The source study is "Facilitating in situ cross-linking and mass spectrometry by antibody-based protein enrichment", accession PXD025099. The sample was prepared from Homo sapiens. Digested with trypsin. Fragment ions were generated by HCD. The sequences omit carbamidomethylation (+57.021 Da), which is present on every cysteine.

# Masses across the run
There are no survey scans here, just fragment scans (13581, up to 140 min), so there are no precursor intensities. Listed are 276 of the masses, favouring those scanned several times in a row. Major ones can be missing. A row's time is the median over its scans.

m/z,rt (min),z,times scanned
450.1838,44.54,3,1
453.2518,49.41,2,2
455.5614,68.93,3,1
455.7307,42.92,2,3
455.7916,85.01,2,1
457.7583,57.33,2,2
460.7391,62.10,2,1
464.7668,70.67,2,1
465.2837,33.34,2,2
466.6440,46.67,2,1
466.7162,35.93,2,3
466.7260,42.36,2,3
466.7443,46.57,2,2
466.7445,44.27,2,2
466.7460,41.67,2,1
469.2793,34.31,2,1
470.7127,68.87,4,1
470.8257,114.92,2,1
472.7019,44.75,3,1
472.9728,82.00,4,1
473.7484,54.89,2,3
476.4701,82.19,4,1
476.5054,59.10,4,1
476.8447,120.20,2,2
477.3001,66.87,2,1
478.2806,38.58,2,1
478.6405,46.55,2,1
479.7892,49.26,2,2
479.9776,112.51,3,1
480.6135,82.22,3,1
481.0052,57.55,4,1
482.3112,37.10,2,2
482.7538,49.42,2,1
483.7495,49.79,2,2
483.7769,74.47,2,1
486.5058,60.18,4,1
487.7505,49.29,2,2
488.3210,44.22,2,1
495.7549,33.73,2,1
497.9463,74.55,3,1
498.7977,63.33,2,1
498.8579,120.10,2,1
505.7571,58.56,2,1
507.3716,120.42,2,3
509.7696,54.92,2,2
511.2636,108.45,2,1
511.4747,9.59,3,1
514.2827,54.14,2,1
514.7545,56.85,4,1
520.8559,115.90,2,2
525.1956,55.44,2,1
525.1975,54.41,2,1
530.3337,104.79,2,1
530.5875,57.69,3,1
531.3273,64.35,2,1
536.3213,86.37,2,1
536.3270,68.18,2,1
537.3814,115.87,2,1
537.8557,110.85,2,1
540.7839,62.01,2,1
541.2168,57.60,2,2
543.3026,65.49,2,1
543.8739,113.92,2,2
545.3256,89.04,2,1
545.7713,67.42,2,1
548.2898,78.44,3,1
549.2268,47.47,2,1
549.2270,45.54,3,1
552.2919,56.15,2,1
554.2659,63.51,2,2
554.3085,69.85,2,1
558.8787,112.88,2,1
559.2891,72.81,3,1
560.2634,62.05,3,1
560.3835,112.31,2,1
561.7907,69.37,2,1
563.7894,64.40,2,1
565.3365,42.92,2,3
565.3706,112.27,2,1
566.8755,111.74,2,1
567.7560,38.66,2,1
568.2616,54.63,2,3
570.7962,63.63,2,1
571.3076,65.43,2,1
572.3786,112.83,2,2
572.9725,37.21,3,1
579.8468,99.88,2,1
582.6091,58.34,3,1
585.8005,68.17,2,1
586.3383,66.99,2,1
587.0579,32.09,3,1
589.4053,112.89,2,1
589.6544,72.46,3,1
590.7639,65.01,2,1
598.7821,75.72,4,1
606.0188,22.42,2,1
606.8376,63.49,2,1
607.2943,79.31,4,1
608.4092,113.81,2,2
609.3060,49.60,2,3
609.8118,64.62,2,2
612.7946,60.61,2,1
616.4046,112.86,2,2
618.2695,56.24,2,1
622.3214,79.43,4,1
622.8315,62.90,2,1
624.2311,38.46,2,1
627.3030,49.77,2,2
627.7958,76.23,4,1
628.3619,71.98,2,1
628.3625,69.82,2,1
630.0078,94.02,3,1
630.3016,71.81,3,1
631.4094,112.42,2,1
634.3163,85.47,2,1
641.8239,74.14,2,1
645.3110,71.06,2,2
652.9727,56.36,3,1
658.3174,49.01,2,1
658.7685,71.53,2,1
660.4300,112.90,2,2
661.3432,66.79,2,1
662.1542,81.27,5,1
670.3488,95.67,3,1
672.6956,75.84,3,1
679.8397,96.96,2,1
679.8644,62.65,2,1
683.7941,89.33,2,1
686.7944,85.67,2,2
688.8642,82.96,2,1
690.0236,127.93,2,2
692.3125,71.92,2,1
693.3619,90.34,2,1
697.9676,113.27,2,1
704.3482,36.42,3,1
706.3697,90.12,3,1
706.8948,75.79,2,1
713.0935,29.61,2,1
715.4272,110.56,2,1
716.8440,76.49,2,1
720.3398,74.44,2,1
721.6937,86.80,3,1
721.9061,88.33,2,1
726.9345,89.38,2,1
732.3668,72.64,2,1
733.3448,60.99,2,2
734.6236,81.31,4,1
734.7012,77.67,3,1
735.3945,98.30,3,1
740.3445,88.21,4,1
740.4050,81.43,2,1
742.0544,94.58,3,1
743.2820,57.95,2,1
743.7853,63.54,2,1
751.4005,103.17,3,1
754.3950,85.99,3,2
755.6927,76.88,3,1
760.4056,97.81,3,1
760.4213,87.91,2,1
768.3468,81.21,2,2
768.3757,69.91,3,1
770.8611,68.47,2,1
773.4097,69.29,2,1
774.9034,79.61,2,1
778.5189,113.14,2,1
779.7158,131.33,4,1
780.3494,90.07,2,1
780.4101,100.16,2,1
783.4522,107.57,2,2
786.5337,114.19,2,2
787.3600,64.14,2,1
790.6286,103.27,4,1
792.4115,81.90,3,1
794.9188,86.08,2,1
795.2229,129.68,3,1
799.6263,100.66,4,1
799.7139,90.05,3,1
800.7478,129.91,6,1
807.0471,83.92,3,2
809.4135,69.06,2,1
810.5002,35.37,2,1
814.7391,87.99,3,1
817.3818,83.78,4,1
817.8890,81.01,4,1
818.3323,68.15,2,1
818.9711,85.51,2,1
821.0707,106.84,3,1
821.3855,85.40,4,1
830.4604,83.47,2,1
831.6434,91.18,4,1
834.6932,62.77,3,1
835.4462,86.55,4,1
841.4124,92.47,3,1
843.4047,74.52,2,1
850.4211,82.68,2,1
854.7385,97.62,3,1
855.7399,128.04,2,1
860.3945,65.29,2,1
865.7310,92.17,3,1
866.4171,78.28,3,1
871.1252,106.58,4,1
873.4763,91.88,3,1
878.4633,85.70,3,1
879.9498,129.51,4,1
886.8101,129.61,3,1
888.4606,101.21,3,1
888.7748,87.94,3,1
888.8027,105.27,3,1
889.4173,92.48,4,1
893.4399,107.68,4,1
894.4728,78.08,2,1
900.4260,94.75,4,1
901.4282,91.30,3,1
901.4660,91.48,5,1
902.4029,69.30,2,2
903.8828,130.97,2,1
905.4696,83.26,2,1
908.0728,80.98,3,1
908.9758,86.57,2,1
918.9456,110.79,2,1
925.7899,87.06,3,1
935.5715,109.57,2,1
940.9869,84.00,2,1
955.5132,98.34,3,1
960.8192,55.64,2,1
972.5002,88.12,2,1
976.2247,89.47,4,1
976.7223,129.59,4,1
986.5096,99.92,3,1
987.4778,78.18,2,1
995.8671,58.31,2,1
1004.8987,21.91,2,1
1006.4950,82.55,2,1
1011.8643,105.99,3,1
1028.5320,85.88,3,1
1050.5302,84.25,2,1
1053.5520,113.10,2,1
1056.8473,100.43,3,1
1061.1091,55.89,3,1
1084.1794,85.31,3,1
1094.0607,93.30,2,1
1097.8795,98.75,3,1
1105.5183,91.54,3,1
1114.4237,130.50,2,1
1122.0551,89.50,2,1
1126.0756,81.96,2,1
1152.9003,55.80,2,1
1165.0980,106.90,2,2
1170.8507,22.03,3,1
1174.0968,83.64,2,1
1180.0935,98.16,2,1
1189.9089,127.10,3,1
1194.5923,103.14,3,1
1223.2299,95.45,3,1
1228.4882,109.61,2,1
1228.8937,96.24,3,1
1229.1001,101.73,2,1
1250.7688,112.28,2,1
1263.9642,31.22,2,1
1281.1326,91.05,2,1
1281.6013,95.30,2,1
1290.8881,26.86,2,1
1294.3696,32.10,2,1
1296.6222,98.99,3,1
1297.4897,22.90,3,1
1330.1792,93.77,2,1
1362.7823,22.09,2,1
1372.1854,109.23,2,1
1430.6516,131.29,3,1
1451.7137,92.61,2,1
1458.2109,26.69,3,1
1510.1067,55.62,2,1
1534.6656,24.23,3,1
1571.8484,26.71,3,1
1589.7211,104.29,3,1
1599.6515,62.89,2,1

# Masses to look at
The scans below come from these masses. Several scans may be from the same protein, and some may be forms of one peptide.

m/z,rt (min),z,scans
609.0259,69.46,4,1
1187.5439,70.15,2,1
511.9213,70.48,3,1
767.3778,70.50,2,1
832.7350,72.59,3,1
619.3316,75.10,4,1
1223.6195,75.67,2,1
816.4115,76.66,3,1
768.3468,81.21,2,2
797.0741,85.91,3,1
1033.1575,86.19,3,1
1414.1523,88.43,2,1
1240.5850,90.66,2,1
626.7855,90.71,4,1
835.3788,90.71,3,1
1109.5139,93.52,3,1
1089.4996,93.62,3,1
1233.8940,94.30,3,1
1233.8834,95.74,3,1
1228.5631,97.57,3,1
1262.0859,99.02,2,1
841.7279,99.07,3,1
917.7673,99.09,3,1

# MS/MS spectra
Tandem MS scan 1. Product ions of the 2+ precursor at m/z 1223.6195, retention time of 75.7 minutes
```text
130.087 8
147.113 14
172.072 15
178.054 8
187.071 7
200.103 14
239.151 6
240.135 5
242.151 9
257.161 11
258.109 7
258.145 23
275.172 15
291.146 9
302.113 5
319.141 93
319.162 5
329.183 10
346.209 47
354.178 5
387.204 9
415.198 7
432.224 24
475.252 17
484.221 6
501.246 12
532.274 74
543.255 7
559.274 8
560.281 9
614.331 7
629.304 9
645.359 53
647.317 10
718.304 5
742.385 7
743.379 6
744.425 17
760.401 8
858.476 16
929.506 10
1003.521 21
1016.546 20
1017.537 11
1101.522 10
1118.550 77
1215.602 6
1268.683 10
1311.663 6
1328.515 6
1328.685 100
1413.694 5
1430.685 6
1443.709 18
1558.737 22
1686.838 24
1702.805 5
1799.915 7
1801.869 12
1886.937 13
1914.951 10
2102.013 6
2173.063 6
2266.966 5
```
What each peak is: 147.113 [y1], 275.172 [y2], 346.209 [y3], 475.252 [y4], 532.274 [y5], 645.359 [y6], 744.425 [y7], 858.476 [y8], 929.506 [y9], 1016.546 [y10], 1328.685 [y13], 1443.709 [y14], 1558.737 [y15], 1686.838 [y16], 1799.915 [y17], 1886.937 [y18], 172.072 [b2], 319.141 [b3], 432.224 [b4], 560.281 [b5], 647.317 [b6], 760.401 [b7], 1003.521 [b9], 1118.550 [b10], 1215.602 [b11], 1430.685 [b13], 1702.805 [b16], 1801.869 [b17], 1914.951 [b18], 130.087 [y1-NH3], 257.161 [y2-H2O], 258.145 [y2-NH3], 329.183 [y3-NH3], 1311.663 [y13-NH3], 302.113 [b3-NH3], 415.198 [b4-NH3], 543.255 [b5-NH3], 629.304 [b6-H2O], 742.385 [b7-H2O], 743.379 [b7-NH3], 1101.522 [b10-NH3], 291.146 [a3], 187.071 [internal GE], 200.103 [internal AQ], 242.151 [internal IQ], 258.109 [internal GEA]
Putative peptide: NGFIQSLKDDPSQSANVLGEAQK (0.99)
Protein: Immunoglobulin G-binding protein A (spa, P38507, Staphylococcus aureus), a common contaminant

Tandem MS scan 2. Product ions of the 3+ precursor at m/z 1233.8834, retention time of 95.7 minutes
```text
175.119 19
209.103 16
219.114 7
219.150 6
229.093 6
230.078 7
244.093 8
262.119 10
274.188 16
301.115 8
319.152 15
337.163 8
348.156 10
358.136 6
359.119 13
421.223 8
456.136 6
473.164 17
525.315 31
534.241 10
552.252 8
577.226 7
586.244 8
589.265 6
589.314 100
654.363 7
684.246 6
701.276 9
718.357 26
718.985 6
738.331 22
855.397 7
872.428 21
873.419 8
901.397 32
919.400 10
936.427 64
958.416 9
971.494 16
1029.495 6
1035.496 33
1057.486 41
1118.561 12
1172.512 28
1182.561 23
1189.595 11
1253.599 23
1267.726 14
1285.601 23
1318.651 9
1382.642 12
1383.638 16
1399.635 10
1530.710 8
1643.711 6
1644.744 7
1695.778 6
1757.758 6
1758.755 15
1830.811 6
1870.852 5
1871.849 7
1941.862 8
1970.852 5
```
What each peak is: 175.119 [y1], 274.188 [y2], 421.223 [y3], 589.314 [y5], 718.357 [y6], 936.427 [y7], 1035.496 [y8], 1182.561 [y9], 1253.599 [y10], 1382.642 [y11], 209.103 [b2], 337.163 [b3], 552.252 [b6], 738.331 [b7], 901.397 [b8], 958.416 [b9], 1057.486 [b10], 1172.512 [b11], 1285.601 [b12], 1399.635 [b13], 1757.758 [b16], 1870.852 [b17], 1941.862 [b18], 525.315 [y5-CH4SO], 872.428 [y7-CH4SO], 919.400 [y7-NH3], 971.494 [y8-CH4SO], 1118.561 [y9-CH4SO], 1189.595 [y10-CH4SO], 1318.651 [y11-CH4SO], 1644.744 [y28-H2O++], 319.152 [b3-H2O], 534.241 [b6-H2O], 1029.495 [a10], 219.114 [internal AF], 229.093 [internal NN], 230.078 [internal DN], 244.093 [internal NE], 262.119 [internal NF], 301.115 [internal ADN], 348.156 [internal FEA], 358.136 [internal NNE], 359.119 [internal NED], 473.164 [internal NNED], 1383.638 [y11 isotope], 1871.849 [b17 isotope]
Putative peptide: HAQGGTWYGVDINNEDIADNFEAFVW[+31.9898]EPAM[+15.9949]VR (0.90)
Protein: T-complex protein 1 subunit eta (CCT7, Q99832)

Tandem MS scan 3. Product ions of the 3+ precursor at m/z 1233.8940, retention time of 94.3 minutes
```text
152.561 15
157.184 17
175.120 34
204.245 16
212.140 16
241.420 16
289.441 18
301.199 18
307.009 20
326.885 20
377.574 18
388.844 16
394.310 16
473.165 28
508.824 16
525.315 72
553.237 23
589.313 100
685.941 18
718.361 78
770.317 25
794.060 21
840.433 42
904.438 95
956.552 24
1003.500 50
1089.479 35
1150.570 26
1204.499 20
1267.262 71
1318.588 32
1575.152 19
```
What each peak is: 175.120 [y1], 589.313 [y5], 718.361 [y6], 904.438 [y7], 1003.500 [y8], 1150.570 [y9], 770.317 [b7], 1089.479 [b10], 1204.499 [b11], 525.315 [y5-CH4SO], 840.433 [y7-CH4SO], 473.165 [internal NNED]
Putative peptide: HAQGGTW[+31.9898]YGVDINNEDIADNFEAFVWEPAM[+15.9949]VR (0.35)
Protein: T-complex protein 1 subunit eta (CCT7, Q99832), if the peptide is right

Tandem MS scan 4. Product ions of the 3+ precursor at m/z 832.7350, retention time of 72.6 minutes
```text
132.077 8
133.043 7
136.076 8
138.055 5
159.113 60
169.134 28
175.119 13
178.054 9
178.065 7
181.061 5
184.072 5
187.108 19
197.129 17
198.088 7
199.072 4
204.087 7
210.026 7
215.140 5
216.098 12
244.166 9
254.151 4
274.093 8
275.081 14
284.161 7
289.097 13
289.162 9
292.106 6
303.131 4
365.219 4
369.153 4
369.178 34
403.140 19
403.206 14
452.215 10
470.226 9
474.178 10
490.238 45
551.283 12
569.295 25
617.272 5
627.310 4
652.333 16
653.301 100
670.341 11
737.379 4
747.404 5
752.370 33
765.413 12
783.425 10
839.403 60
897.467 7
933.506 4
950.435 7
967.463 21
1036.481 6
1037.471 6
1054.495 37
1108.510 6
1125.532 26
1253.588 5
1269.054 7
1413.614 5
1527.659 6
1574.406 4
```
What each peak is: 175.119 [y1], 289.162 [y2], 403.206 [y3], 490.238 [y4], 653.301 [y5], 752.370 [y6], 839.403 [y7], 967.463 [y8], 1054.495 [y9], 1125.532 [y10], 1253.588 [y11], 1413.614 [y12], 1527.659 [y13], 187.108 [b2], 284.161 [b3], 950.435 [y8-NH3], 1036.481 [y9-H2O], 1037.471 [y9-NH3], 1108.510 [y10-NH3], 365.219 [b4-H2O], 737.379 [b8-H2O], 159.113 [a2], 169.134 [internal VP-CO], 197.129 [internal VP], 198.088 [internal SQ-H2O], 215.140 [internal TI], 216.098 [internal SQ], 254.151 [internal PVG], 275.081 [internal NC], 289.097 [internal CQ], 303.131 [internal SQS], 369.178 [internal PVGD], 403.140 [internal NCQ], 470.226 [internal PVGDT], 474.178 [internal NCQA], 569.295 [internal PVGDTV], 133.043 [imm C(cam)], 136.076 [imm Y]
Putative peptide: SVPVGDTVTINCQASQSVYSNNR (0.99)

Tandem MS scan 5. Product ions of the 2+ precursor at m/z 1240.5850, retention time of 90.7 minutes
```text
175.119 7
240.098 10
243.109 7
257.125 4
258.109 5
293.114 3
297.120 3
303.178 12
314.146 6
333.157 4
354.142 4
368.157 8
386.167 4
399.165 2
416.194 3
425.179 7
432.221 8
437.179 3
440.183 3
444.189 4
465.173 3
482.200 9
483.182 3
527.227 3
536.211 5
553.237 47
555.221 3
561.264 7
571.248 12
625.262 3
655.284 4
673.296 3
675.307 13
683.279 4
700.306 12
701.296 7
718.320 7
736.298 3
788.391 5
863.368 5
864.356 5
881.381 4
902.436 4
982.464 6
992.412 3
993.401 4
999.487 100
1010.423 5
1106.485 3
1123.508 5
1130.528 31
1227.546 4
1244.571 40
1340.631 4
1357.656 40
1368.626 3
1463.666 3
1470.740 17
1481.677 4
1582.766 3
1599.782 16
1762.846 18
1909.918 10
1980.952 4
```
What each peak is: 175.119 [y1], 303.178 [y2], 432.221 [y3], 561.264 [y4], 675.307 [y5], 788.391 [y6], 902.436 [y7], 999.487 [y8], 1130.528 [y9], 1244.571 [y10], 1357.656 [y11], 1470.740 [y12], 1599.782 [y13], 1762.846 [y14], 1909.918 [y15], 1980.952 [y16], 258.109 [b2], 386.167 [b3], 571.248 [b5], 718.320 [b6], 881.381 [b7], 1010.423 [b8], 1123.508 [b9], 1481.677 [b12], 982.464 [y8-NH3], 1227.546 [y10-NH3], 1340.631 [y11-NH3], 1582.766 [y13-NH3], 240.098 [b2-H2O], 368.157 [b3-H2O], 482.200 [b4-H2O], 483.182 [b4-NH3], 553.237 [b5-H2O], 700.306 [b6-H2O], 701.296 [b6-NH3], 863.368 [b7-H2O], 864.356 [b7-NH3], 992.412 [b8-H2O], 993.401 [b8-NH3], 1106.485 [b9-NH3], 1463.666 [b12-H2O], 243.109 [internal QN], 257.125 [internal QQ], 293.114 [internal YE], 314.146 [internal QNA], 333.157 [internal NAF], 440.183 [internal FYE]
Putative peptide: EQQNAFYEILNMPNLNEEQR (0.99)
Protein: Immunoglobulin G-binding protein A (spa, P38507, Staphylococcus aureus), a common contaminant

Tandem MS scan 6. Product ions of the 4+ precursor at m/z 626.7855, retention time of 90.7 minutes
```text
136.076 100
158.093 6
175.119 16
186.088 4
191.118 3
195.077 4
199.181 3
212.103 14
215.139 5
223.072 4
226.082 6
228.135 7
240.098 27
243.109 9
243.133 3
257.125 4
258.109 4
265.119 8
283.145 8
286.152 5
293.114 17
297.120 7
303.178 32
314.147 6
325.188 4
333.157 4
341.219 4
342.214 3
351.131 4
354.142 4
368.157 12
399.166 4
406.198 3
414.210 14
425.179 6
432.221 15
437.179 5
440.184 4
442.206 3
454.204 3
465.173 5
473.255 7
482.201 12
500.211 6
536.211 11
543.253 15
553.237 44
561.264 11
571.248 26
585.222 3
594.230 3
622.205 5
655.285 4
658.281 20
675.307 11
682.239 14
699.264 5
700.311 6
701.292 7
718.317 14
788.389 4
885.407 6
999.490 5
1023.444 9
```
Relative to scan 5, the neutral mass is about 23.96 Da heavier. Shared peaks include that scan's b2, b5, b6, y1, y2 and y3. Shifted by that mass: that scan's y4 to 585.222, y5 to 699.264, y8 to 1023.444.
What each peak is: 175.119 [y1], 303.178 [y2], 432.221 [y3], 585.222 [y4], 293.114 [y4++], 699.264 [y5], 1023.444 [y8], 258.109 [b2], 500.211 [b4], 571.248 [b5], 718.317 [b6], 158.093 [y1-NH3], 286.152 [y2-NH3], 414.210 [y3-H2O], 682.239 [y5-NH3], 240.098 [b2-H2O], 368.157 [b3-H2O], 482.201 [b4-H2O], 553.237 [b5-H2O], 700.311 [b6-H2O], 701.292 [b6-NH3], 543.253 [a5], 186.088 [internal NA], 212.103 [internal PN], 215.139 [internal EI-CO], 228.135 [internal LN], 243.109 [internal QN], 243.133 [internal EI], 257.125 [internal QQ], 314.147 [internal QNA], 325.188 [internal PNL], 333.157 [internal NAF], 341.219 [internal ILN], 406.198 [internal YEI], 440.184 [internal FYE], 442.206 [internal QQNA], 136.076 [imm Y]
Putative peptide: EQQNAFYEILNMPNLNEEQR, carrying an aluminium ion in place of three protons (+23.958 Da) at an undetermined site (0.90)
Protein: Immunoglobulin G-binding protein A (spa, P38507, Staphylococcus aureus), a common contaminant

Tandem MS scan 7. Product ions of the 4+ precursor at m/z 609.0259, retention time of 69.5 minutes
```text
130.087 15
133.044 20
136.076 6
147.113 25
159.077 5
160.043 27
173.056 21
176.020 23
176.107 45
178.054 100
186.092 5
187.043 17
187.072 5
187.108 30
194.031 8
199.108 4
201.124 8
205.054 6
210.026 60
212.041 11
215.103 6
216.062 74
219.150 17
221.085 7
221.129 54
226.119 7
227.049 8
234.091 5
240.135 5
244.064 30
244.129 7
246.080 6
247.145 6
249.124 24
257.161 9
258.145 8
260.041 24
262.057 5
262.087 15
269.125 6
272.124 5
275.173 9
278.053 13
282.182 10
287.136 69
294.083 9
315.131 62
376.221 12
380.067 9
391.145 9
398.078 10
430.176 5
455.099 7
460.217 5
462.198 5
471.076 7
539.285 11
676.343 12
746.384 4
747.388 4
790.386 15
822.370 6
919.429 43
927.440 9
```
What each peak is: 147.113 [y1], 275.173 [y2], 376.221 [y3], 539.285 [y4], 676.343 [y5], 226.119 [y5+++], 790.386 [y6], 927.440 [y7], 216.062 [b2], 315.131 [b3], 462.198 [b4], 130.087 [y1-NH3], 257.161 [y2-H2O], 258.145 [y2-NH3], 287.136 [a3], 133.044 [imm C(cam)], 136.076 [imm Y]
Putative peptide: [+43.0058]-GDVFTCSVM[+15.9949]HEALHNHYTQK (0.85)

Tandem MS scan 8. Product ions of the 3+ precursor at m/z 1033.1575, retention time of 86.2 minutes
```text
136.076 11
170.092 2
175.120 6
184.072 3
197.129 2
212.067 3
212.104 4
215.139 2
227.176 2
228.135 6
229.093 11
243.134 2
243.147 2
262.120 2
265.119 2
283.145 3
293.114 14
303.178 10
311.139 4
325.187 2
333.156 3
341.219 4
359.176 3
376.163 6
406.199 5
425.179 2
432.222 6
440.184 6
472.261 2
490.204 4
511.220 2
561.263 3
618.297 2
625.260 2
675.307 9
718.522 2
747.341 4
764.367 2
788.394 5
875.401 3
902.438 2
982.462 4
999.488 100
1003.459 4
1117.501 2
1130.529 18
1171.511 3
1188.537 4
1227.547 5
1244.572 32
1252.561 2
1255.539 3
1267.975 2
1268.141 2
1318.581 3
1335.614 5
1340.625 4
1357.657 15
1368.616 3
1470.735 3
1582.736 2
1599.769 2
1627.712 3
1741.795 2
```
Against scan 5, the neutral mass is about 617.30 Da heavier. Shared peaks include that scan's y6, y7, y8, y9, y10, y11, y12 and y13. Shifted by that mass: scan 5's b2 to 875.401 (b7 here), b3 to 1003.459 (b8 here), b5 to 1188.537 (b10 here), b6 to 1335.614 (b11 here), b8 to 1627.712 (b13 here).
What each peak is: 175.120 [y1], 303.178 [y2], 432.222 [y3], 561.263 [y4], 675.307 [y5], 788.394 [y6], 902.438 [y7], 999.488 [y8], 1130.529 [y9], 1244.572 [y10], 1357.657 [y11], 1470.735 [y12], 1599.769 [y13], 229.093 [b2], 376.163 [b3], 490.204 [b4], 618.297 [b5], 747.341 [b6], 875.401 [b7], 1003.459 [b8], 1117.501 [b9], 1188.537 [b10], 1335.614 [b11], 1627.712 [b13], 982.462 [y8-NH3], 1227.547 [y10-NH3], 1340.625 [y11-NH3], 1582.736 [y13-NH3], 212.067 [b2-NH3], 1171.511 [b10-NH3], 1318.581 [b11-NH3], 212.104 [internal PN], 215.139 [internal EI-CO], 227.176 [internal IL], 228.135 [internal LN], 243.134 [internal EI], 243.147 [internal NK], 262.120 [internal NF], 265.119 [internal YE-CO], 283.145 [internal FY-CO], 293.114 [internal YE], 311.139 [internal FY], 325.187 [internal PNL], 333.156 [internal NAF], 341.219 [internal ILN], 359.176 [internal LNM], 406.199 [internal YEI], 440.184 [internal FYE], 472.261 [internal ILNM], 511.220 [internal AFYE], 136.076 [imm Y]
Putative peptide: NNFNKEQQNAFYEILNMPNLNEEQR (0.99)
Protein: Immunoglobulin G-binding protein A (spa, P38507, Staphylococcus aureus), a common contaminant

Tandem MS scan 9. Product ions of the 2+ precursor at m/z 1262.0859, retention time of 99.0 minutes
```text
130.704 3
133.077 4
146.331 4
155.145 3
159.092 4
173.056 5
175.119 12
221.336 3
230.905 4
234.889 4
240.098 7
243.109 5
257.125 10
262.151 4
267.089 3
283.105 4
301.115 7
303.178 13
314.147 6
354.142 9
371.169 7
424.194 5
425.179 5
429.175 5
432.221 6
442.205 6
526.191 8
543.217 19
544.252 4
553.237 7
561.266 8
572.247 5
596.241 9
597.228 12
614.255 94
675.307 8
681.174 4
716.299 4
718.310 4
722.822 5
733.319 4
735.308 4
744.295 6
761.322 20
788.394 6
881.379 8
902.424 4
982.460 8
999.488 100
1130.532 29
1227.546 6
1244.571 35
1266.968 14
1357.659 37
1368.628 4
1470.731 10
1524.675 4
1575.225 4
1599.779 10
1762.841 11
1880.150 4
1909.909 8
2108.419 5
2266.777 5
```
Compared with scan 5, this peptide measures about 43.00 Da heavier. Shared peaks include scan 5's y8, y9, y10, y11, y12, y13, y14 and y15. Shifted by that mass: that scan's b2 to 301.115, b3 to 429.175, b5 to 614.255, b6 to 761.322, b12 to 1524.675.
What each peak is: 175.119 [y1], 303.178 [y2], 432.221 [y3], 561.266 [y4], 675.307 [y5], 788.394 [y6], 999.488 [y8], 1130.532 [y9], 1244.571 [y10], 1357.659 [y11], 1470.731 [y12], 1599.779 [y13], 1762.841 [y14], 1909.909 [y15], 173.056 [b1], 301.115 [b2], 429.175 [b3], 543.217 [b4], 614.255 [b5], 761.322 [b6], 1524.675 [b12], 982.460 [y8-NH3], 1227.546 [y10-NH3], 283.105 [b2-H2O], 526.191 [b4-NH3], 596.241 [b5-H2O], 597.228 [b5-NH3], 744.295 [b6-NH3], 243.109 [internal QN], 257.125 [internal QQ], 314.147 [internal QNA], 371.169 [internal QQN], 442.205 [internal QQNA]
Putative peptide: [+43.0058]-EQQNAFYEILNMPNLNEEQR (0.90)
Protein: Immunoglobulin G-binding protein A (spa, P38507, Staphylococcus aureus), a common contaminant

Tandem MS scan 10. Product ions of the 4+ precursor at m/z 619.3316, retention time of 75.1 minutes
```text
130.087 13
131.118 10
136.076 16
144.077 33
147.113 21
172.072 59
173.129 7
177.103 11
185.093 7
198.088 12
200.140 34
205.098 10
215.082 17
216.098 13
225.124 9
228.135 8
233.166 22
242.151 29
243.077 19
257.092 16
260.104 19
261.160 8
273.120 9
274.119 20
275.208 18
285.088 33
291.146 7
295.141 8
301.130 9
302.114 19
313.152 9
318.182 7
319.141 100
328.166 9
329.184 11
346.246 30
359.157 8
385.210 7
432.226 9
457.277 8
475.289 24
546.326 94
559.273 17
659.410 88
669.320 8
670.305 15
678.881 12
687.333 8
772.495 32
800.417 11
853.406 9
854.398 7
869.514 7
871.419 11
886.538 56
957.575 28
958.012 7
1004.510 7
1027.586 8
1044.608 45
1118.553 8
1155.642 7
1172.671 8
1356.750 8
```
What each peak is: 147.113 [y1], 275.208 [y2], 346.246 [y3], 475.289 [y4], 546.326 [y5], 659.410 [y6], 772.495 [y7], 886.538 [y8], 957.575 [y9], 1044.608 [y10], 1172.671 [y11], 1356.750 [y13], 678.881 [y13++], 958.012 [y18++], 172.072 [b2], 319.141 [b3], 432.226 [b4], 1118.553 [b10], 130.087 [y1-NH3], 457.277 [y4-H2O], 869.514 [y8-NH3], 1027.586 [y10-NH3], 1155.642 [y11-NH3], 301.130 [b3-H2O], 302.114 [b3-NH3], 144.077 [a2], 291.146 [a3], 177.103 [internal GF-CO], 185.093 [internal PS], 198.088 [internal QS-H2O], 200.140 [internal AK], 205.098 [internal GF], 216.098 [internal QS], 228.135 [internal NL], 233.166 [internal FI-CO], 242.151 [internal IQ], 261.160 [internal FI], 273.120 [internal SAN], 295.141 [internal PSQ-H2O], 313.152 [internal PSQ], 318.182 [internal GFI], 329.184 [internal IQS], 359.157 [internal KDD], 385.210 [internal LAEA]
Putative peptide: NGFIQSLKDDPSQSANLLAEAKK (0.99)
Protein: Immunoglobulin G-binding protein A (spa, P38507, Staphylococcus aureus), a common contaminant

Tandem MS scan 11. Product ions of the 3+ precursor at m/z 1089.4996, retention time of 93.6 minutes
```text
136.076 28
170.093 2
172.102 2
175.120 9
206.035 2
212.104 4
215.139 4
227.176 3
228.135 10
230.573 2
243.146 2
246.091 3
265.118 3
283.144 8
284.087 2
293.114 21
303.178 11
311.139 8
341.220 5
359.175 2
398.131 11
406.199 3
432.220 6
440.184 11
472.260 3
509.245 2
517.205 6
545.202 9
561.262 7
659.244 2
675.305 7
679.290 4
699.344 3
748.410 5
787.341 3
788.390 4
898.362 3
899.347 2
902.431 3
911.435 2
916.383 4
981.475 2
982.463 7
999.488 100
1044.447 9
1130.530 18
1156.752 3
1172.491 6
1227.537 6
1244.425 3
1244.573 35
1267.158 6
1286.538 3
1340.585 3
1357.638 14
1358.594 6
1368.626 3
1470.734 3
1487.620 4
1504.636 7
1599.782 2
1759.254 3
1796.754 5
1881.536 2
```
Against scan 8, the neutral mass is about 169.03 Da heavier. The peaks in common include that scan's y6, y7, y8, y9, y10, y11, y12 and y13. Moved by the same mass: that scan's b3 to 545.202 (b5 here), b4 to 659.244 (b6 here), b5 to 787.341 (b7 here), b6 to 916.383 (b8 here), b7 to 1044.447 (b9 here).
What each peak is: 175.120 [y1], 303.178 [y2], 432.220 [y3], 561.262 [y4], 675.305 [y5], 788.390 [y6], 902.431 [y7], 999.488 [y8], 1130.530 [y9], 1244.573 [y10], 1357.638 [y11], 1470.734 [y12], 1599.782 [y13], 284.087 [b3], 398.131 [b4], 545.202 [b5], 659.244 [b6], 787.341 [b7], 916.383 [b8], 1044.447 [b9], 1172.491 [b10], 1286.538 [b11], 679.290 [b12++], 1504.636 [b13], 1796.754 [b15], 981.475 [y8-H2O], 982.463 [y8-NH3], 1227.537 [y10-NH3], 898.362 [b8-H2O], 899.347 [b8-NH3], 1487.620 [b13-NH3], 517.205 [a5], 212.104 [internal PN], 227.176 [internal IL], 228.135 [internal LN], 243.146 [internal NK], 246.091 [internal NM], 265.118 [internal YE-CO], 283.144 [internal FY-CO], 293.114 [internal YE], 311.139 [internal FY], 341.220 [internal ILN], 359.175 [internal LNM], 406.199 [internal YEI], 440.184 [internal FYE], 472.260 [internal ILNM], 136.076 [imm Y]
Putative peptide: ADN[-17.0265]NFNKEQQNAFYEILNMPNLNEEQR (0.55); ADNN[-17.0265]FNKEQQNAFYEILNMPNLNEEQR (0.15)
The site of the modification is ambiguous.
Protein: Immunoglobulin G-binding protein A (spa, P38507, Staphylococcus aureus), a common contaminant, if the peptide is right

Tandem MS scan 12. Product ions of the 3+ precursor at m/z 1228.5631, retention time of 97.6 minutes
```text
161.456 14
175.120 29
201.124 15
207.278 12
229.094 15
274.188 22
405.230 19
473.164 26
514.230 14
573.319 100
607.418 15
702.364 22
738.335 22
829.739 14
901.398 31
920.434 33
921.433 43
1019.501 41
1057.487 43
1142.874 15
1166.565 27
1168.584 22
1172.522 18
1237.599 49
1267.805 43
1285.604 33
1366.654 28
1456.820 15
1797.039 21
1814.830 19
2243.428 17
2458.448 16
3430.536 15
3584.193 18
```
What each peak is: 175.120 [y1], 274.188 [y2], 405.230 [y3], 573.319 [y5], 702.364 [y6], 920.434 [y7], 1019.501 [y8], 1166.565 [y9], 1237.599 [y10], 1366.654 [y11], 738.335 [b7], 901.398 [b8], 1057.487 [b10], 1172.522 [b11], 1285.604 [b12], 229.094 [internal NN], 473.164 [internal NNED]
Putative peptide: HAQGGTWYGVDINNEDIADNFEAFVW[+31.9898]EPAMVR (0.40)
Protein: T-complex protein 1 subunit eta (CCT7, Q99832), if the peptide is right

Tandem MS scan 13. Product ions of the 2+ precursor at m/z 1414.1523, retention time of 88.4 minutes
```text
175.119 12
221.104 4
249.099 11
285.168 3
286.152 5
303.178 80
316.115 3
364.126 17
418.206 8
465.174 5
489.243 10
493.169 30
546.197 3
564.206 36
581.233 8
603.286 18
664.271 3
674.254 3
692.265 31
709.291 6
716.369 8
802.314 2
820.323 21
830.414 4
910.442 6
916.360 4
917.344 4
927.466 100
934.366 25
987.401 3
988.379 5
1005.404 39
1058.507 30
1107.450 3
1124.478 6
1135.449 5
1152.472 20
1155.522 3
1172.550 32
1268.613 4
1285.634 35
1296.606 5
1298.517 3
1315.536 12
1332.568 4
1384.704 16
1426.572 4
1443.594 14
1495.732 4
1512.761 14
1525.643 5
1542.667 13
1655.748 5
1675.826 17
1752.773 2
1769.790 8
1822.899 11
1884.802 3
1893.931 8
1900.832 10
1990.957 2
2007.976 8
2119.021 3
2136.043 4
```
What each peak is: 175.119 [y1], 830.414 [y8], 1172.550 [y12], 1285.634 [y13], 1512.761 [y15], 1315.536 [b12], 1542.667 [b14], 1655.748 [b15], 1752.773 [b16], 1155.522 [y12-NH3], 1268.613 [y13-NH3], 1495.732 [y15-NH3], 1525.643 [b14-NH3]
Putative peptide: LECSGTVSAYCSLNLPGSTDPPTSASR (0.60)
Protein: Arginine-fifty homeobox (ARGFX, A6NJG6), if the peptide is right

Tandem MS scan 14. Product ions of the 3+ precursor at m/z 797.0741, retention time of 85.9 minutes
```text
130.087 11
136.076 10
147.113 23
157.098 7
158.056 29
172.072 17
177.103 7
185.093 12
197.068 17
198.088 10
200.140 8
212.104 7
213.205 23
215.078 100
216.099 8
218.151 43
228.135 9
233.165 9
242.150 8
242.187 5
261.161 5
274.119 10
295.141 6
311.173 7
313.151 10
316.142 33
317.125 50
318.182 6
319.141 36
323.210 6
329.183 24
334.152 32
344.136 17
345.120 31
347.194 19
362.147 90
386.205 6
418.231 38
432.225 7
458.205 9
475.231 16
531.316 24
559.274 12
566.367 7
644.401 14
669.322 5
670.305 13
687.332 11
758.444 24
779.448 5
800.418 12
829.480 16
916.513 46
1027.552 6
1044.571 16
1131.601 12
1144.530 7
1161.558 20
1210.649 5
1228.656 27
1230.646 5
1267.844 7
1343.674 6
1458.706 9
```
What each peak is: 147.113 [y1], 218.151 [y2], 347.194 [y3], 418.231 [y4], 531.316 [y5], 644.401 [y6], 758.444 [y7], 829.480 [y8], 916.513 [y9], 1044.571 [y10], 1131.601 [y11], 1228.656 [y12], 1343.674 [y13], 1458.706 [y14], 158.056 [b1], 215.078 [b2], 362.147 [b3], 475.231 [b4], 1161.558 [b10], 130.087 [y1-NH3], 200.140 [y2-H2O], 329.183 [y3-H2O], 1027.552 [y10-NH3], 1210.649 [y12-H2O], 197.068 [b2-H2O], 344.136 [b3-H2O], 345.120 [b3-NH3], 458.205 [b4-NH3], 1144.530 [b10-NH3], 334.152 [a3], 157.098 [internal PS-CO], 185.093 [internal PS], 198.088 [internal QS-H2O], 216.099 [internal QS], 228.135 [internal NL], 233.165 [internal FI-CO], 242.150 [internal IQ], 242.187 [internal LK], 261.161 [internal FI], 295.141 [internal PSQ-H2O], 313.151 [internal PSQ], 318.182 [internal GFI], 386.205 [internal SANL]
Putative peptide: [+43.0058]-NGFIQSLKDDPSQSANLLAEAK (0.85)
Protein: Immunoglobulin G-binding protein A (spa, P38507, Staphylococcus aureus), a common contaminant

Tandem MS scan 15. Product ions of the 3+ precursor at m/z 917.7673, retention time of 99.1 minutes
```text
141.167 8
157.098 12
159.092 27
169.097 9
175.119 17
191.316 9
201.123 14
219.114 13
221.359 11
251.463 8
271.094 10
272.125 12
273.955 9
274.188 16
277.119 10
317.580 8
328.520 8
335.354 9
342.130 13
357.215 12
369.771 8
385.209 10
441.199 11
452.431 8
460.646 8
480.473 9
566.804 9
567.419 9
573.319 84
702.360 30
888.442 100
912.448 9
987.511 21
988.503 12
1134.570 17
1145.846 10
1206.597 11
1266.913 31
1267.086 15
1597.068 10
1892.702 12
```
What each peak is: 175.119 [y1], 274.188 [y2], 573.319 [y5], 702.360 [y6], 888.442 [y7], 987.511 [y8], 1134.570 [y9], 157.098 [b2], 272.125 [b3], 385.209 [b4], 357.215 [a4], 169.097 [internal PA], 219.114 [internal AF], 277.119 [internal FE], 159.092 [imm W]
Putative peptide: GVDINNEDIADNFEAFVWEPAMVR (0.90)
Protein: T-complex protein 1 subunit eta (CCT7, Q99832)

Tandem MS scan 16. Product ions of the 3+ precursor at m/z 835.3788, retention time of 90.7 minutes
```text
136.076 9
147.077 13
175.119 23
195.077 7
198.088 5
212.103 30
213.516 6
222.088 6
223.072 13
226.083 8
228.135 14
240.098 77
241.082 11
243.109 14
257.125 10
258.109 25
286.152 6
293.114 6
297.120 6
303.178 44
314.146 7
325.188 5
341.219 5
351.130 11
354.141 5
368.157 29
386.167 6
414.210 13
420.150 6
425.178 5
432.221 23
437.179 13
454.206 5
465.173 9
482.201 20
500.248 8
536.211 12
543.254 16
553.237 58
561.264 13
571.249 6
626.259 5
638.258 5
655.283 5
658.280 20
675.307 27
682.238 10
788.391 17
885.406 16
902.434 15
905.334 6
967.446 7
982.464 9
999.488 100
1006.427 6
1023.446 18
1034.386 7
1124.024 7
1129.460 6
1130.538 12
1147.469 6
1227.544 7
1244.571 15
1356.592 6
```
The same neutral mass as scan 6, in a different charge state and at about the same time. A modification may sit on another residue here, which would move the fragments between the two sites. The peaks in common include scan 6's b2, b5, y1, y2 and y3.
What each peak is: 175.119 [y1], 303.178 [y2], 432.221 [y3], 561.264 [y4], 675.307 [y5], 788.391 [y6], 902.434 [y7], 999.488 [y8], 500.248 [y8++], 1130.538 [y9], 1244.571 [y10], 967.446 [y15++], 258.109 [b2], 386.167 [b3], 571.249 [b5], 1034.386 [b8], 1147.469 [b9], 286.152 [y2-NH3], 414.210 [y3-H2O], 543.254 [y4-H2O], 658.280 [y5-NH3], 885.406 [y7-NH3], 982.464 [y8-NH3], 1227.544 [y10-NH3], 240.098 [b2-H2O], 241.082 [b2-NH3], 368.157 [b3-H2O], 482.201 [b4-H2O], 553.237 [b5-H2O], 1129.460 [b9-H2O], 1356.592 [b11-H2O], 212.103 [internal PN], 228.135 [internal LN], 243.109 [internal QN], 257.125 [internal QQ], 314.146 [internal QNA], 325.188 [internal PNL], 341.219 [internal ILN], 136.076 [imm Y]
Putative peptide: EQQNAFYEILNMPNLNEEQR with an aluminium ion in place of three protons (+23.958 Da); the site is not settled (0.90)
Protein: Immunoglobulin G-binding protein A (spa, P38507, Staphylococcus aureus), a common contaminant

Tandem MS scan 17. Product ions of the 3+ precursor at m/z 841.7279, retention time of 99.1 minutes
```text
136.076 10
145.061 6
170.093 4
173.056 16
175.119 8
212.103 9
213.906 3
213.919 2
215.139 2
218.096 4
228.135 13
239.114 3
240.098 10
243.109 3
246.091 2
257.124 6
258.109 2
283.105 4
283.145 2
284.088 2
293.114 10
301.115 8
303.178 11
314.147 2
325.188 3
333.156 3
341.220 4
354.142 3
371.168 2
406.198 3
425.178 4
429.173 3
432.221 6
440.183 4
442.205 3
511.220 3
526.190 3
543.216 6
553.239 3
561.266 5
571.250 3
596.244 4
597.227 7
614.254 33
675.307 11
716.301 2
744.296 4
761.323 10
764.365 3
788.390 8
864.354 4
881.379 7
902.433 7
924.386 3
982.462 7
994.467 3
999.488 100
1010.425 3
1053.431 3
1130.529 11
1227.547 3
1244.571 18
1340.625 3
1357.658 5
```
The same neutral mass as scan 9, at another charge and at about the same time. Shared peaks include scan 9's y3, y4, y5, y6, y8, y9, y10 and y11.
What each peak is: 175.119 [y1], 303.178 [y2], 432.221 [y3], 561.266 [y4], 675.307 [y5], 788.390 [y6], 902.433 [y7], 999.488 [y8], 1130.529 [y9], 1244.571 [y10], 1357.658 [y11], 173.056 [b1], 301.115 [b2], 429.173 [b3], 543.216 [b4], 614.254 [b5], 761.323 [b6], 924.386 [b7], 1053.431 [b8], 982.462 [y8-NH3], 1227.547 [y10-NH3], 1340.625 [y11-NH3], 283.105 [b2-H2O], 284.088 [b2-NH3], 526.190 [b4-NH3], 596.244 [b5-H2O], 597.227 [b5-NH3], 744.296 [b6-NH3], 145.061 [a1], 212.103 [internal PN], 218.096 [internal NM-CO], 228.135 [internal LN], 240.098 [internal EQ-H2O], 243.109 [internal QN], 246.091 [internal NM], 257.124 [internal QQ], 258.109 [internal EQ], 293.114 [internal YE], 314.147 [internal QNA], 325.188 [internal PNL], 333.156 [internal NAF], 341.220 [internal ILN], 371.168 [internal QQN], 406.198 [internal YEI], 440.183 [internal FYE], 442.205 [internal QQNA], 511.220 [internal AFYE], 136.076 [imm Y]
Putative peptide: [+43.0058]-EQQNAFYEILNMPNLNEEQR (0.90)
Protein: Immunoglobulin G-binding protein A (spa, P38507, Staphylococcus aureus), a common contaminant

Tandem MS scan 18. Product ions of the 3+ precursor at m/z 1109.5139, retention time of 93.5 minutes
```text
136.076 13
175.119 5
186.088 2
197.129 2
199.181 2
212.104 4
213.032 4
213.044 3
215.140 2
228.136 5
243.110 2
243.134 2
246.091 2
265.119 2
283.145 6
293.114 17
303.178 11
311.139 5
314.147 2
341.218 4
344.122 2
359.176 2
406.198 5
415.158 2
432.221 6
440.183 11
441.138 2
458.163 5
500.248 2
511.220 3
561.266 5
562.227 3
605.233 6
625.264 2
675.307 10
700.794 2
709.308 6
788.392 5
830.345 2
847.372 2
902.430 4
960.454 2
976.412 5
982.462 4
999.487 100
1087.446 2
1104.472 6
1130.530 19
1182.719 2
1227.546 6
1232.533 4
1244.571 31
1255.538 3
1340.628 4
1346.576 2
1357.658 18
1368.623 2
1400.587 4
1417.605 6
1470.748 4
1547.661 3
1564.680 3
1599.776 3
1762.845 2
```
Against scan 17, this peptide measures about 803.36 Da heavier. Shared peaks include scan 17's y4, y5, y6, y7, y8, y9, y10 and y11. Shifted by that mass: that scan's b1 to 976.412 (b8 here), b2 to 1104.472 (b9 here), b3 to 1232.533 (b10 here), b4 to 1346.576 (b11 here), b5 to 1417.605 (b12 here).
What each peak is: 175.119 [y1], 303.178 [y2], 432.221 [y3], 561.266 [y4], 675.307 [y5], 788.392 [y6], 902.430 [y7], 999.487 [y8], 500.248 [y8++], 1130.530 [y9], 1244.571 [y10], 1357.658 [y11], 1470.748 [y12], 1599.776 [y13], 1762.845 [y14], 344.122 [b3], 458.163 [b4], 605.233 [b5], 847.372 [b7], 976.412 [b8], 1104.472 [b9], 1232.533 [b10], 1346.576 [b11], 1417.605 [b12], 709.308 [b12++], 1564.680 [b13], 982.462 [y8-NH3], 1227.546 [y10-NH3], 1340.628 [y11-NH3], 441.138 [b4-NH3], 830.345 [b7-NH3], 1087.446 [b9-NH3], 1400.587 [b12-NH3], 700.794 [b12-NH3++], 1547.661 [b13-NH3], 186.088 [internal NA], 212.104 [internal PN], 215.140 [internal EI-CO], 228.136 [internal LN], 243.110 [internal QN], 243.134 [internal EI], 246.091 [internal NM], 265.119 [internal YE-CO], 283.145 [internal FY-CO], 293.114 [internal YE], 311.139 [internal FY], 314.147 [internal QNA], 341.218 [internal ILN], 359.176 [internal LNM], 406.198 [internal YEI], 440.183 [internal FYE], 511.220 [internal AFYE], 136.076 [imm Y]
Putative peptide: [+43.0058]-ADNNFNKEQQNAFYEILNMPNLNEEQR (0.85)
Protein: Immunoglobulin G-binding protein A (spa, P38507, Staphylococcus aureus), a common contaminant

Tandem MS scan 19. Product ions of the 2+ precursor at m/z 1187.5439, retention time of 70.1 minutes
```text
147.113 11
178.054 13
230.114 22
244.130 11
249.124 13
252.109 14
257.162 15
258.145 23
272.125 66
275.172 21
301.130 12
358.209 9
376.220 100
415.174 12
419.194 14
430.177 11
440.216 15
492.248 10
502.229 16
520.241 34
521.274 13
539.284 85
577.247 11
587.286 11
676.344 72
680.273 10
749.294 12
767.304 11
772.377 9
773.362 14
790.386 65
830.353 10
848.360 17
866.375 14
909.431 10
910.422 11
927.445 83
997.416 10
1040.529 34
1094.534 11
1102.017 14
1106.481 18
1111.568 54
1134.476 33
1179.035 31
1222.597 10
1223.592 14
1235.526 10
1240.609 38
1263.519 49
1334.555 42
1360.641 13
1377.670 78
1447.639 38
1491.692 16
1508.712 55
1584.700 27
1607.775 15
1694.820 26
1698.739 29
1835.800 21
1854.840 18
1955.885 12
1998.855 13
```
Against scan 7, this peptide measures about 59.00 Da lighter. Shared peaks include scan 7's y1, y2, y3, y4, y5, y6 and y7.
What each peak is: 147.113 [y1], 275.172 [y2], 376.220 [y3], 539.284 [y4], 676.344 [y5], 790.386 [y6], 927.445 [y7], 1040.529 [y8], 1111.568 [y9], 1240.609 [y10], 1377.670 [y11], 1508.712 [y12], 1607.775 [y13], 1694.820 [y14], 1854.840 [y15], 1955.885 [y16], 272.125 [b3], 419.194 [b4], 520.241 [b5], 680.273 [b6], 767.304 [b7], 866.375 [b8], 997.416 [b9], 1134.476 [b10], 1263.519 [b11], 1334.555 [b12], 1447.639 [b13], 1584.700 [b14], 1698.739 [b15], 1835.800 [b16], 1998.855 [b17], 257.162 [y2-H2O], 258.145 [y2-NH3], 358.209 [y3-H2O], 521.274 [y4-H2O], 772.377 [y6-H2O], 773.362 [y6-NH3], 909.431 [y7-H2O], 910.422 [y7-NH3], 1094.534 [y9-NH3], 1222.597 [y10-H2O], 1223.592 [y10-NH3], 1360.641 [y11-NH3], 1491.692 [y12-NH3], 502.229 [b5-H2O], 749.294 [b7-H2O], 848.360 [b8-H2O], 244.130 [a3], 492.248 [a5], 1106.481 [a10], 1235.526 [a11], 1179.035 [precursor-NH3++], 230.114 [internal TQ], 249.124 [internal FT], 252.109 [internal HN], 301.130 [internal HY], 415.174 [internal NHY]
Putative peptide: GDVFTCSVMHEALHNHYTQK (0.99)

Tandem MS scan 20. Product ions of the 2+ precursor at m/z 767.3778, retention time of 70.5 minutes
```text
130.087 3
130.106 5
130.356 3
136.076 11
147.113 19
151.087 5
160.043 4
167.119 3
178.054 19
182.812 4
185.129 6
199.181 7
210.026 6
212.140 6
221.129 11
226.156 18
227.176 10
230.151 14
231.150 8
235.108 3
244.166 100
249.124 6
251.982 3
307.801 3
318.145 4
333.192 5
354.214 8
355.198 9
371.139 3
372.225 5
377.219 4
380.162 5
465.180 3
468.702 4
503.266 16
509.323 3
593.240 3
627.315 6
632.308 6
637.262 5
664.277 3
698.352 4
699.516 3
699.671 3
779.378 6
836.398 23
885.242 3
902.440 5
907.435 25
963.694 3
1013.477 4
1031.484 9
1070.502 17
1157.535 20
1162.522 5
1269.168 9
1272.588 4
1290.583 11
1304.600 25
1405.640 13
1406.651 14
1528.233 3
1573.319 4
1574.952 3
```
What each peak is: 147.113 [y1], 244.166 [y2], 372.225 [y3], 503.266 [y4], 632.308 [y5], 779.378 [y6], 836.398 [y7], 907.435 [y8], 1070.502 [y9], 1157.535 [y10], 1304.600 [y11], 1405.640 [y12], 230.151 [b2], 377.219 [b3], 627.315 [b5], 698.352 [b6], 902.440 [b8], 1031.484 [b9], 1162.522 [b10], 1290.583 [b11], 130.087 [y1-NH3], 226.156 [y2-H2O], 354.214 [y3-H2O], 355.198 [y3-NH3], 212.140 [b2-H2O], 1013.477 [b9-H2O], 221.129 [internal TF-CO], 235.108 [internal FS], 249.124 [internal TF], 465.180 [internal GFEM], 136.076 [imm Y], 1406.651 [y12 isotope]
Putative peptide: KTFSYAGFEMQPK (0.99)
Protein: T-complex protein 1 subunit eta (CCT7, Q99832)

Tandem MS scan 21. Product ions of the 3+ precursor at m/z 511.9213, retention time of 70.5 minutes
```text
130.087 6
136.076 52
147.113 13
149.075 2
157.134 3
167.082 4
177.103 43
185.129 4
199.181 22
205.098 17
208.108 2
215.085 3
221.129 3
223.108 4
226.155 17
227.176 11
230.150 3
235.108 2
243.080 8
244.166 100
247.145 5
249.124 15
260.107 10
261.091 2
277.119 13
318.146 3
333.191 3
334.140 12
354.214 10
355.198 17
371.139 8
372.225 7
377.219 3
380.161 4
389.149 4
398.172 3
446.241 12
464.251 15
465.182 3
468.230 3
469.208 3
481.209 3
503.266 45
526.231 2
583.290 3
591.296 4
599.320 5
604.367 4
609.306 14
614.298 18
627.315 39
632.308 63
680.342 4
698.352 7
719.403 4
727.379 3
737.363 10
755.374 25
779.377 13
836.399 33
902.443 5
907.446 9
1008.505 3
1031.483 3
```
The same neutral mass as scan 20, in a different charge state and at about the same time. The peaks in common include that scan's b9, y1, y2, y3, y4, y5, y6 and y7.
What each peak is: 147.113 [y1], 244.166 [y2], 372.225 [y3], 503.266 [y4], 632.308 [y5], 779.377 [y6], 836.399 [y7], 230.150 [b2], 377.219 [b3], 464.251 [b4], 627.315 [b5], 698.352 [b6], 755.374 [b7], 902.443 [b8], 1031.483 [b9], 130.087 [y1-NH3], 226.155 [y2-H2O], 354.214 [y3-H2O], 355.198 [y3-NH3], 614.298 [y5-H2O], 446.241 [b4-H2O], 609.306 [b5-H2O], 680.342 [b6-H2O], 737.363 [b7-H2O], 599.320 [a5], 727.379 [a7], 177.103 [internal GF-CO], 205.098 [internal GF], 221.129 [internal TF-CO], 235.108 [internal FS], 243.080 [internal EM-H2O], 249.124 [internal TF], 260.107 [internal MQ], 261.091 [internal EM], 277.119 [internal FE], 334.140 [internal GFE], 371.139 [internal EMQ-H2O], 380.161 [internal FSY-H2O], 389.149 [internal EMQ], 398.172 [internal FSY], 465.182 [internal GFEM], 469.208 [internal FSYA], 136.076 [imm Y]
Putative peptide: KTFSYAGFEMQPK (0.99)
Protein: T-complex protein 1 subunit eta (CCT7, Q99832)

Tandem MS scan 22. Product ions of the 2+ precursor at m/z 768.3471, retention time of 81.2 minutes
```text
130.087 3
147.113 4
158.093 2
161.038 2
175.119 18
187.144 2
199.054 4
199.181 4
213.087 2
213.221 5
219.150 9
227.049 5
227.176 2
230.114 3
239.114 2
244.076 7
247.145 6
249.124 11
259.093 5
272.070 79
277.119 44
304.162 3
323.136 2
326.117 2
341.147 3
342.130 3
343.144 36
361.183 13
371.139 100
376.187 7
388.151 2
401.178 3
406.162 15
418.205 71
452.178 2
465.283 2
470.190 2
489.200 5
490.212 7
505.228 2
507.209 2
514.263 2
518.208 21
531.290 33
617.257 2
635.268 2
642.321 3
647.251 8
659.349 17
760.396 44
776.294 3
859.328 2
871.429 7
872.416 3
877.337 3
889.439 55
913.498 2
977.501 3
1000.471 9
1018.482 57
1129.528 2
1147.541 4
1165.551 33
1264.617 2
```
What each peak is: 175.119 [y1], 304.162 [y2], 361.183 [y3], 418.205 [y4], 531.290 [y5], 659.349 [y6], 760.396 [y7], 889.439 [y8], 1018.482 [y9], 1165.551 [y10], 1264.617 [y11], 272.070 [b2], 371.139 [b3], 518.208 [b4], 647.251 [b5], 776.294 [b6], 877.337 [b7], 158.093 [y1-NH3], 401.178 [y4-NH3], 514.263 [y5-NH3], 642.321 [y6-NH3], 871.429 [y8-H2O], 872.416 [y8-NH3], 1000.471 [y9-H2O], 1147.541 [y10-H2O], 859.328 [b7-H2O], 244.076 [a2], 343.144 [a3], 490.212 [a4], 219.150 [internal VF-CO], 230.114 [internal TQ], 247.145 [internal VF], 249.124 [internal FE-CO], 259.093 [internal EE], 277.119 [internal FE], 376.187 [internal VFE], 388.151 [internal FEE-H2O], 406.162 [internal FEE], 505.228 [internal VFEE], 507.209 [internal FEET]
Putative peptide: CQ[-17.0265]VFEETQIGGER (0.90)
Protein: T-complex protein 1 subunit eta (CCT7, Q99832)

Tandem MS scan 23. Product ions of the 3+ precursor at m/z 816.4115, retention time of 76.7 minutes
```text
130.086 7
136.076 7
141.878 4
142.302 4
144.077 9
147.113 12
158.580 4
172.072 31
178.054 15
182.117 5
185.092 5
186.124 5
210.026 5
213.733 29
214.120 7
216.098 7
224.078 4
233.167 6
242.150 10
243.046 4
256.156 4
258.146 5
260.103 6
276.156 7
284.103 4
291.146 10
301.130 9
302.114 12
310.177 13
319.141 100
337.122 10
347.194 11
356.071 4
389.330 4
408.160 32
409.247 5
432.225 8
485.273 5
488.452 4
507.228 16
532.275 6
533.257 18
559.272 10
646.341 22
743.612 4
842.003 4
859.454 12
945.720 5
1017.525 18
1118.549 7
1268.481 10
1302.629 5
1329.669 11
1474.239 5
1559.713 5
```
Relative to scan 1, this peptide measures about 0.99 Da heavier. The peaks in common include scan 1's b2, b3, b4, b10 and y1. Shifted by that mass: that scan's y2 to 276.156, y3 to 347.194, y5 to 533.257, y6 to 646.341, y8 to 859.454.
What each peak is: 147.113 [y1], 276.156 [y2], 347.194 [y3], 533.257 [y5], 646.341 [y6], 859.454 [y8], 1017.525 [y10], 1329.669 [y13], 1559.713 [y15], 172.072 [b2], 319.141 [b3], 432.225 [b4], 1118.549 [b10], 1302.629 [b12], 130.086 [y1-NH3], 258.146 [y2-H2O], 301.130 [b3-H2O], 302.114 [b3-NH3], 144.077 [a2], 291.146 [a3], 185.092 [internal PS], 186.124 [internal NV-CO], 214.120 [internal NV], 216.098 [internal QS], 242.150 [internal IQ]
Putative peptide: NGFIQSLKDDPSQSANVLGEAQ[+0.9840]K (0.99)
Protein: Immunoglobulin G-binding protein A (spa, P38507, Staphylococcus aureus), a common contaminant

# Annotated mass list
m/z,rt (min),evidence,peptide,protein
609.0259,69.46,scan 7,[+43.0058]-GDVFTCSVM[+15.9949]HEALHNHYTQK,-
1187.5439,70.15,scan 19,GDVFTCSVMHEALHNHYTQK,-
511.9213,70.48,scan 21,KTFSYAGFEMQPK,CCT7
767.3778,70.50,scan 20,KTFSYAGFEMQPK,CCT7
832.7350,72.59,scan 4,SVPVGDTVTINCQASQSVYSNNR,-
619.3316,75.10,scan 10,NGFIQSLKDDPSQSANLLAEAKK,"spa of Staphylococcus aureus, a contaminant"
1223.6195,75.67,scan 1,NGFIQSLKDDPSQSANVLGEAQK,"spa of Staphylococcus aureus, a contaminant"
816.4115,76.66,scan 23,NGFIQSLKDDPSQSANVLGEAQ[+0.9840]K,"spa of Staphylococcus aureus, a contaminant"
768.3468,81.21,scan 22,CQ[-17.0265]VFEETQIGGER,CCT7
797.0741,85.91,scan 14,[+43.0058]-NGFIQSLKDDPSQSANLLAEAK,"spa of Staphylococcus aureus, a contaminant"
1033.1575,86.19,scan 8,NNFNKEQQNAFYEILNMPNLNEEQR,"spa of Staphylococcus aureus, a contaminant"
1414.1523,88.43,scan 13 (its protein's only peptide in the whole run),LECSGTVSAYCSLNLPGSTDPPTSASR (uncertain),"ARGFX, if the peptide is right (rests on one peptide)"
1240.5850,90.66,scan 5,EQQNAFYEILNMPNLNEEQR,"spa of Staphylococcus aureus, a contaminant"
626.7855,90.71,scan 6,EQQNAFYEILNMPNLNEEQR + an aluminium ion in place of three protons (+23.958 Da) (site open),"spa of Staphylococcus aureus, a contaminant"
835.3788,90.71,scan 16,"EQQNAFYEILNMPNLNEEQR plus an aluminium ion in place of three protons (+23.958 Da), site not determined","spa of Staphylococcus aureus, a contaminant"
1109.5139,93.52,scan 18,[+43.0058]-ADNNFNKEQQNAFYEILNMPNLNEEQR,"spa of Staphylococcus aureus, a contaminant"
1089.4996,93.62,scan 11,ADN[-17.0265]NFNKEQQNAFYEILNMPNLNEEQR (uncertain),"spa of Staphylococcus aureus, a contaminant, if the peptide is right"
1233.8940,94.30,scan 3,HAQGGTW[+31.9898]YGVDINNEDIADNFEAFVWEPAM[+15.9949]VR (only a guess),"CCT7, if the peptide is right"
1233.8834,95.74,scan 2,HAQGGTWYGVDINNEDIADNFEAFVW[+31.9898]EPAM[+15.9949]VR,CCT7
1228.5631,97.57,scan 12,HAQGGTWYGVDINNEDIADNFEAFVW[+31.9898]EPAMVR (only a guess),"CCT7, if the peptide is right"
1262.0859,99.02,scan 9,[+43.0058]-EQQNAFYEILNMPNLNEEQR,"spa of Staphylococcus aureus, a contaminant"
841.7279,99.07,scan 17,[+43.0058]-EQQNAFYEILNMPNLNEEQR,"spa of Staphylococcus aureus, a contaminant"
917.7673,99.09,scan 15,GVDINNEDIADNFEAFVWEPAMVR,CCT7

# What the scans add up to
- Scans 1, 5, 6, 8, 9, 10, 14, 16, 17, 18 and 23: 6 peptides of Immunoglobulin G-binding protein A (spa, P38507, Staphylococcus aureus), a common contaminant. These scans cover residues 62-84 and 154-203 of its 508 residues. Scan 11 may belong here too.
- Scans 2, 15, 20, 21 and 22: 4 peptides of T-complex protein 1 subunit eta (CCT7, Q99832). These scans cover residues 218-230, 345-357 and 468-499 of its 543 residues. Scans 3 and 12 may belong here too.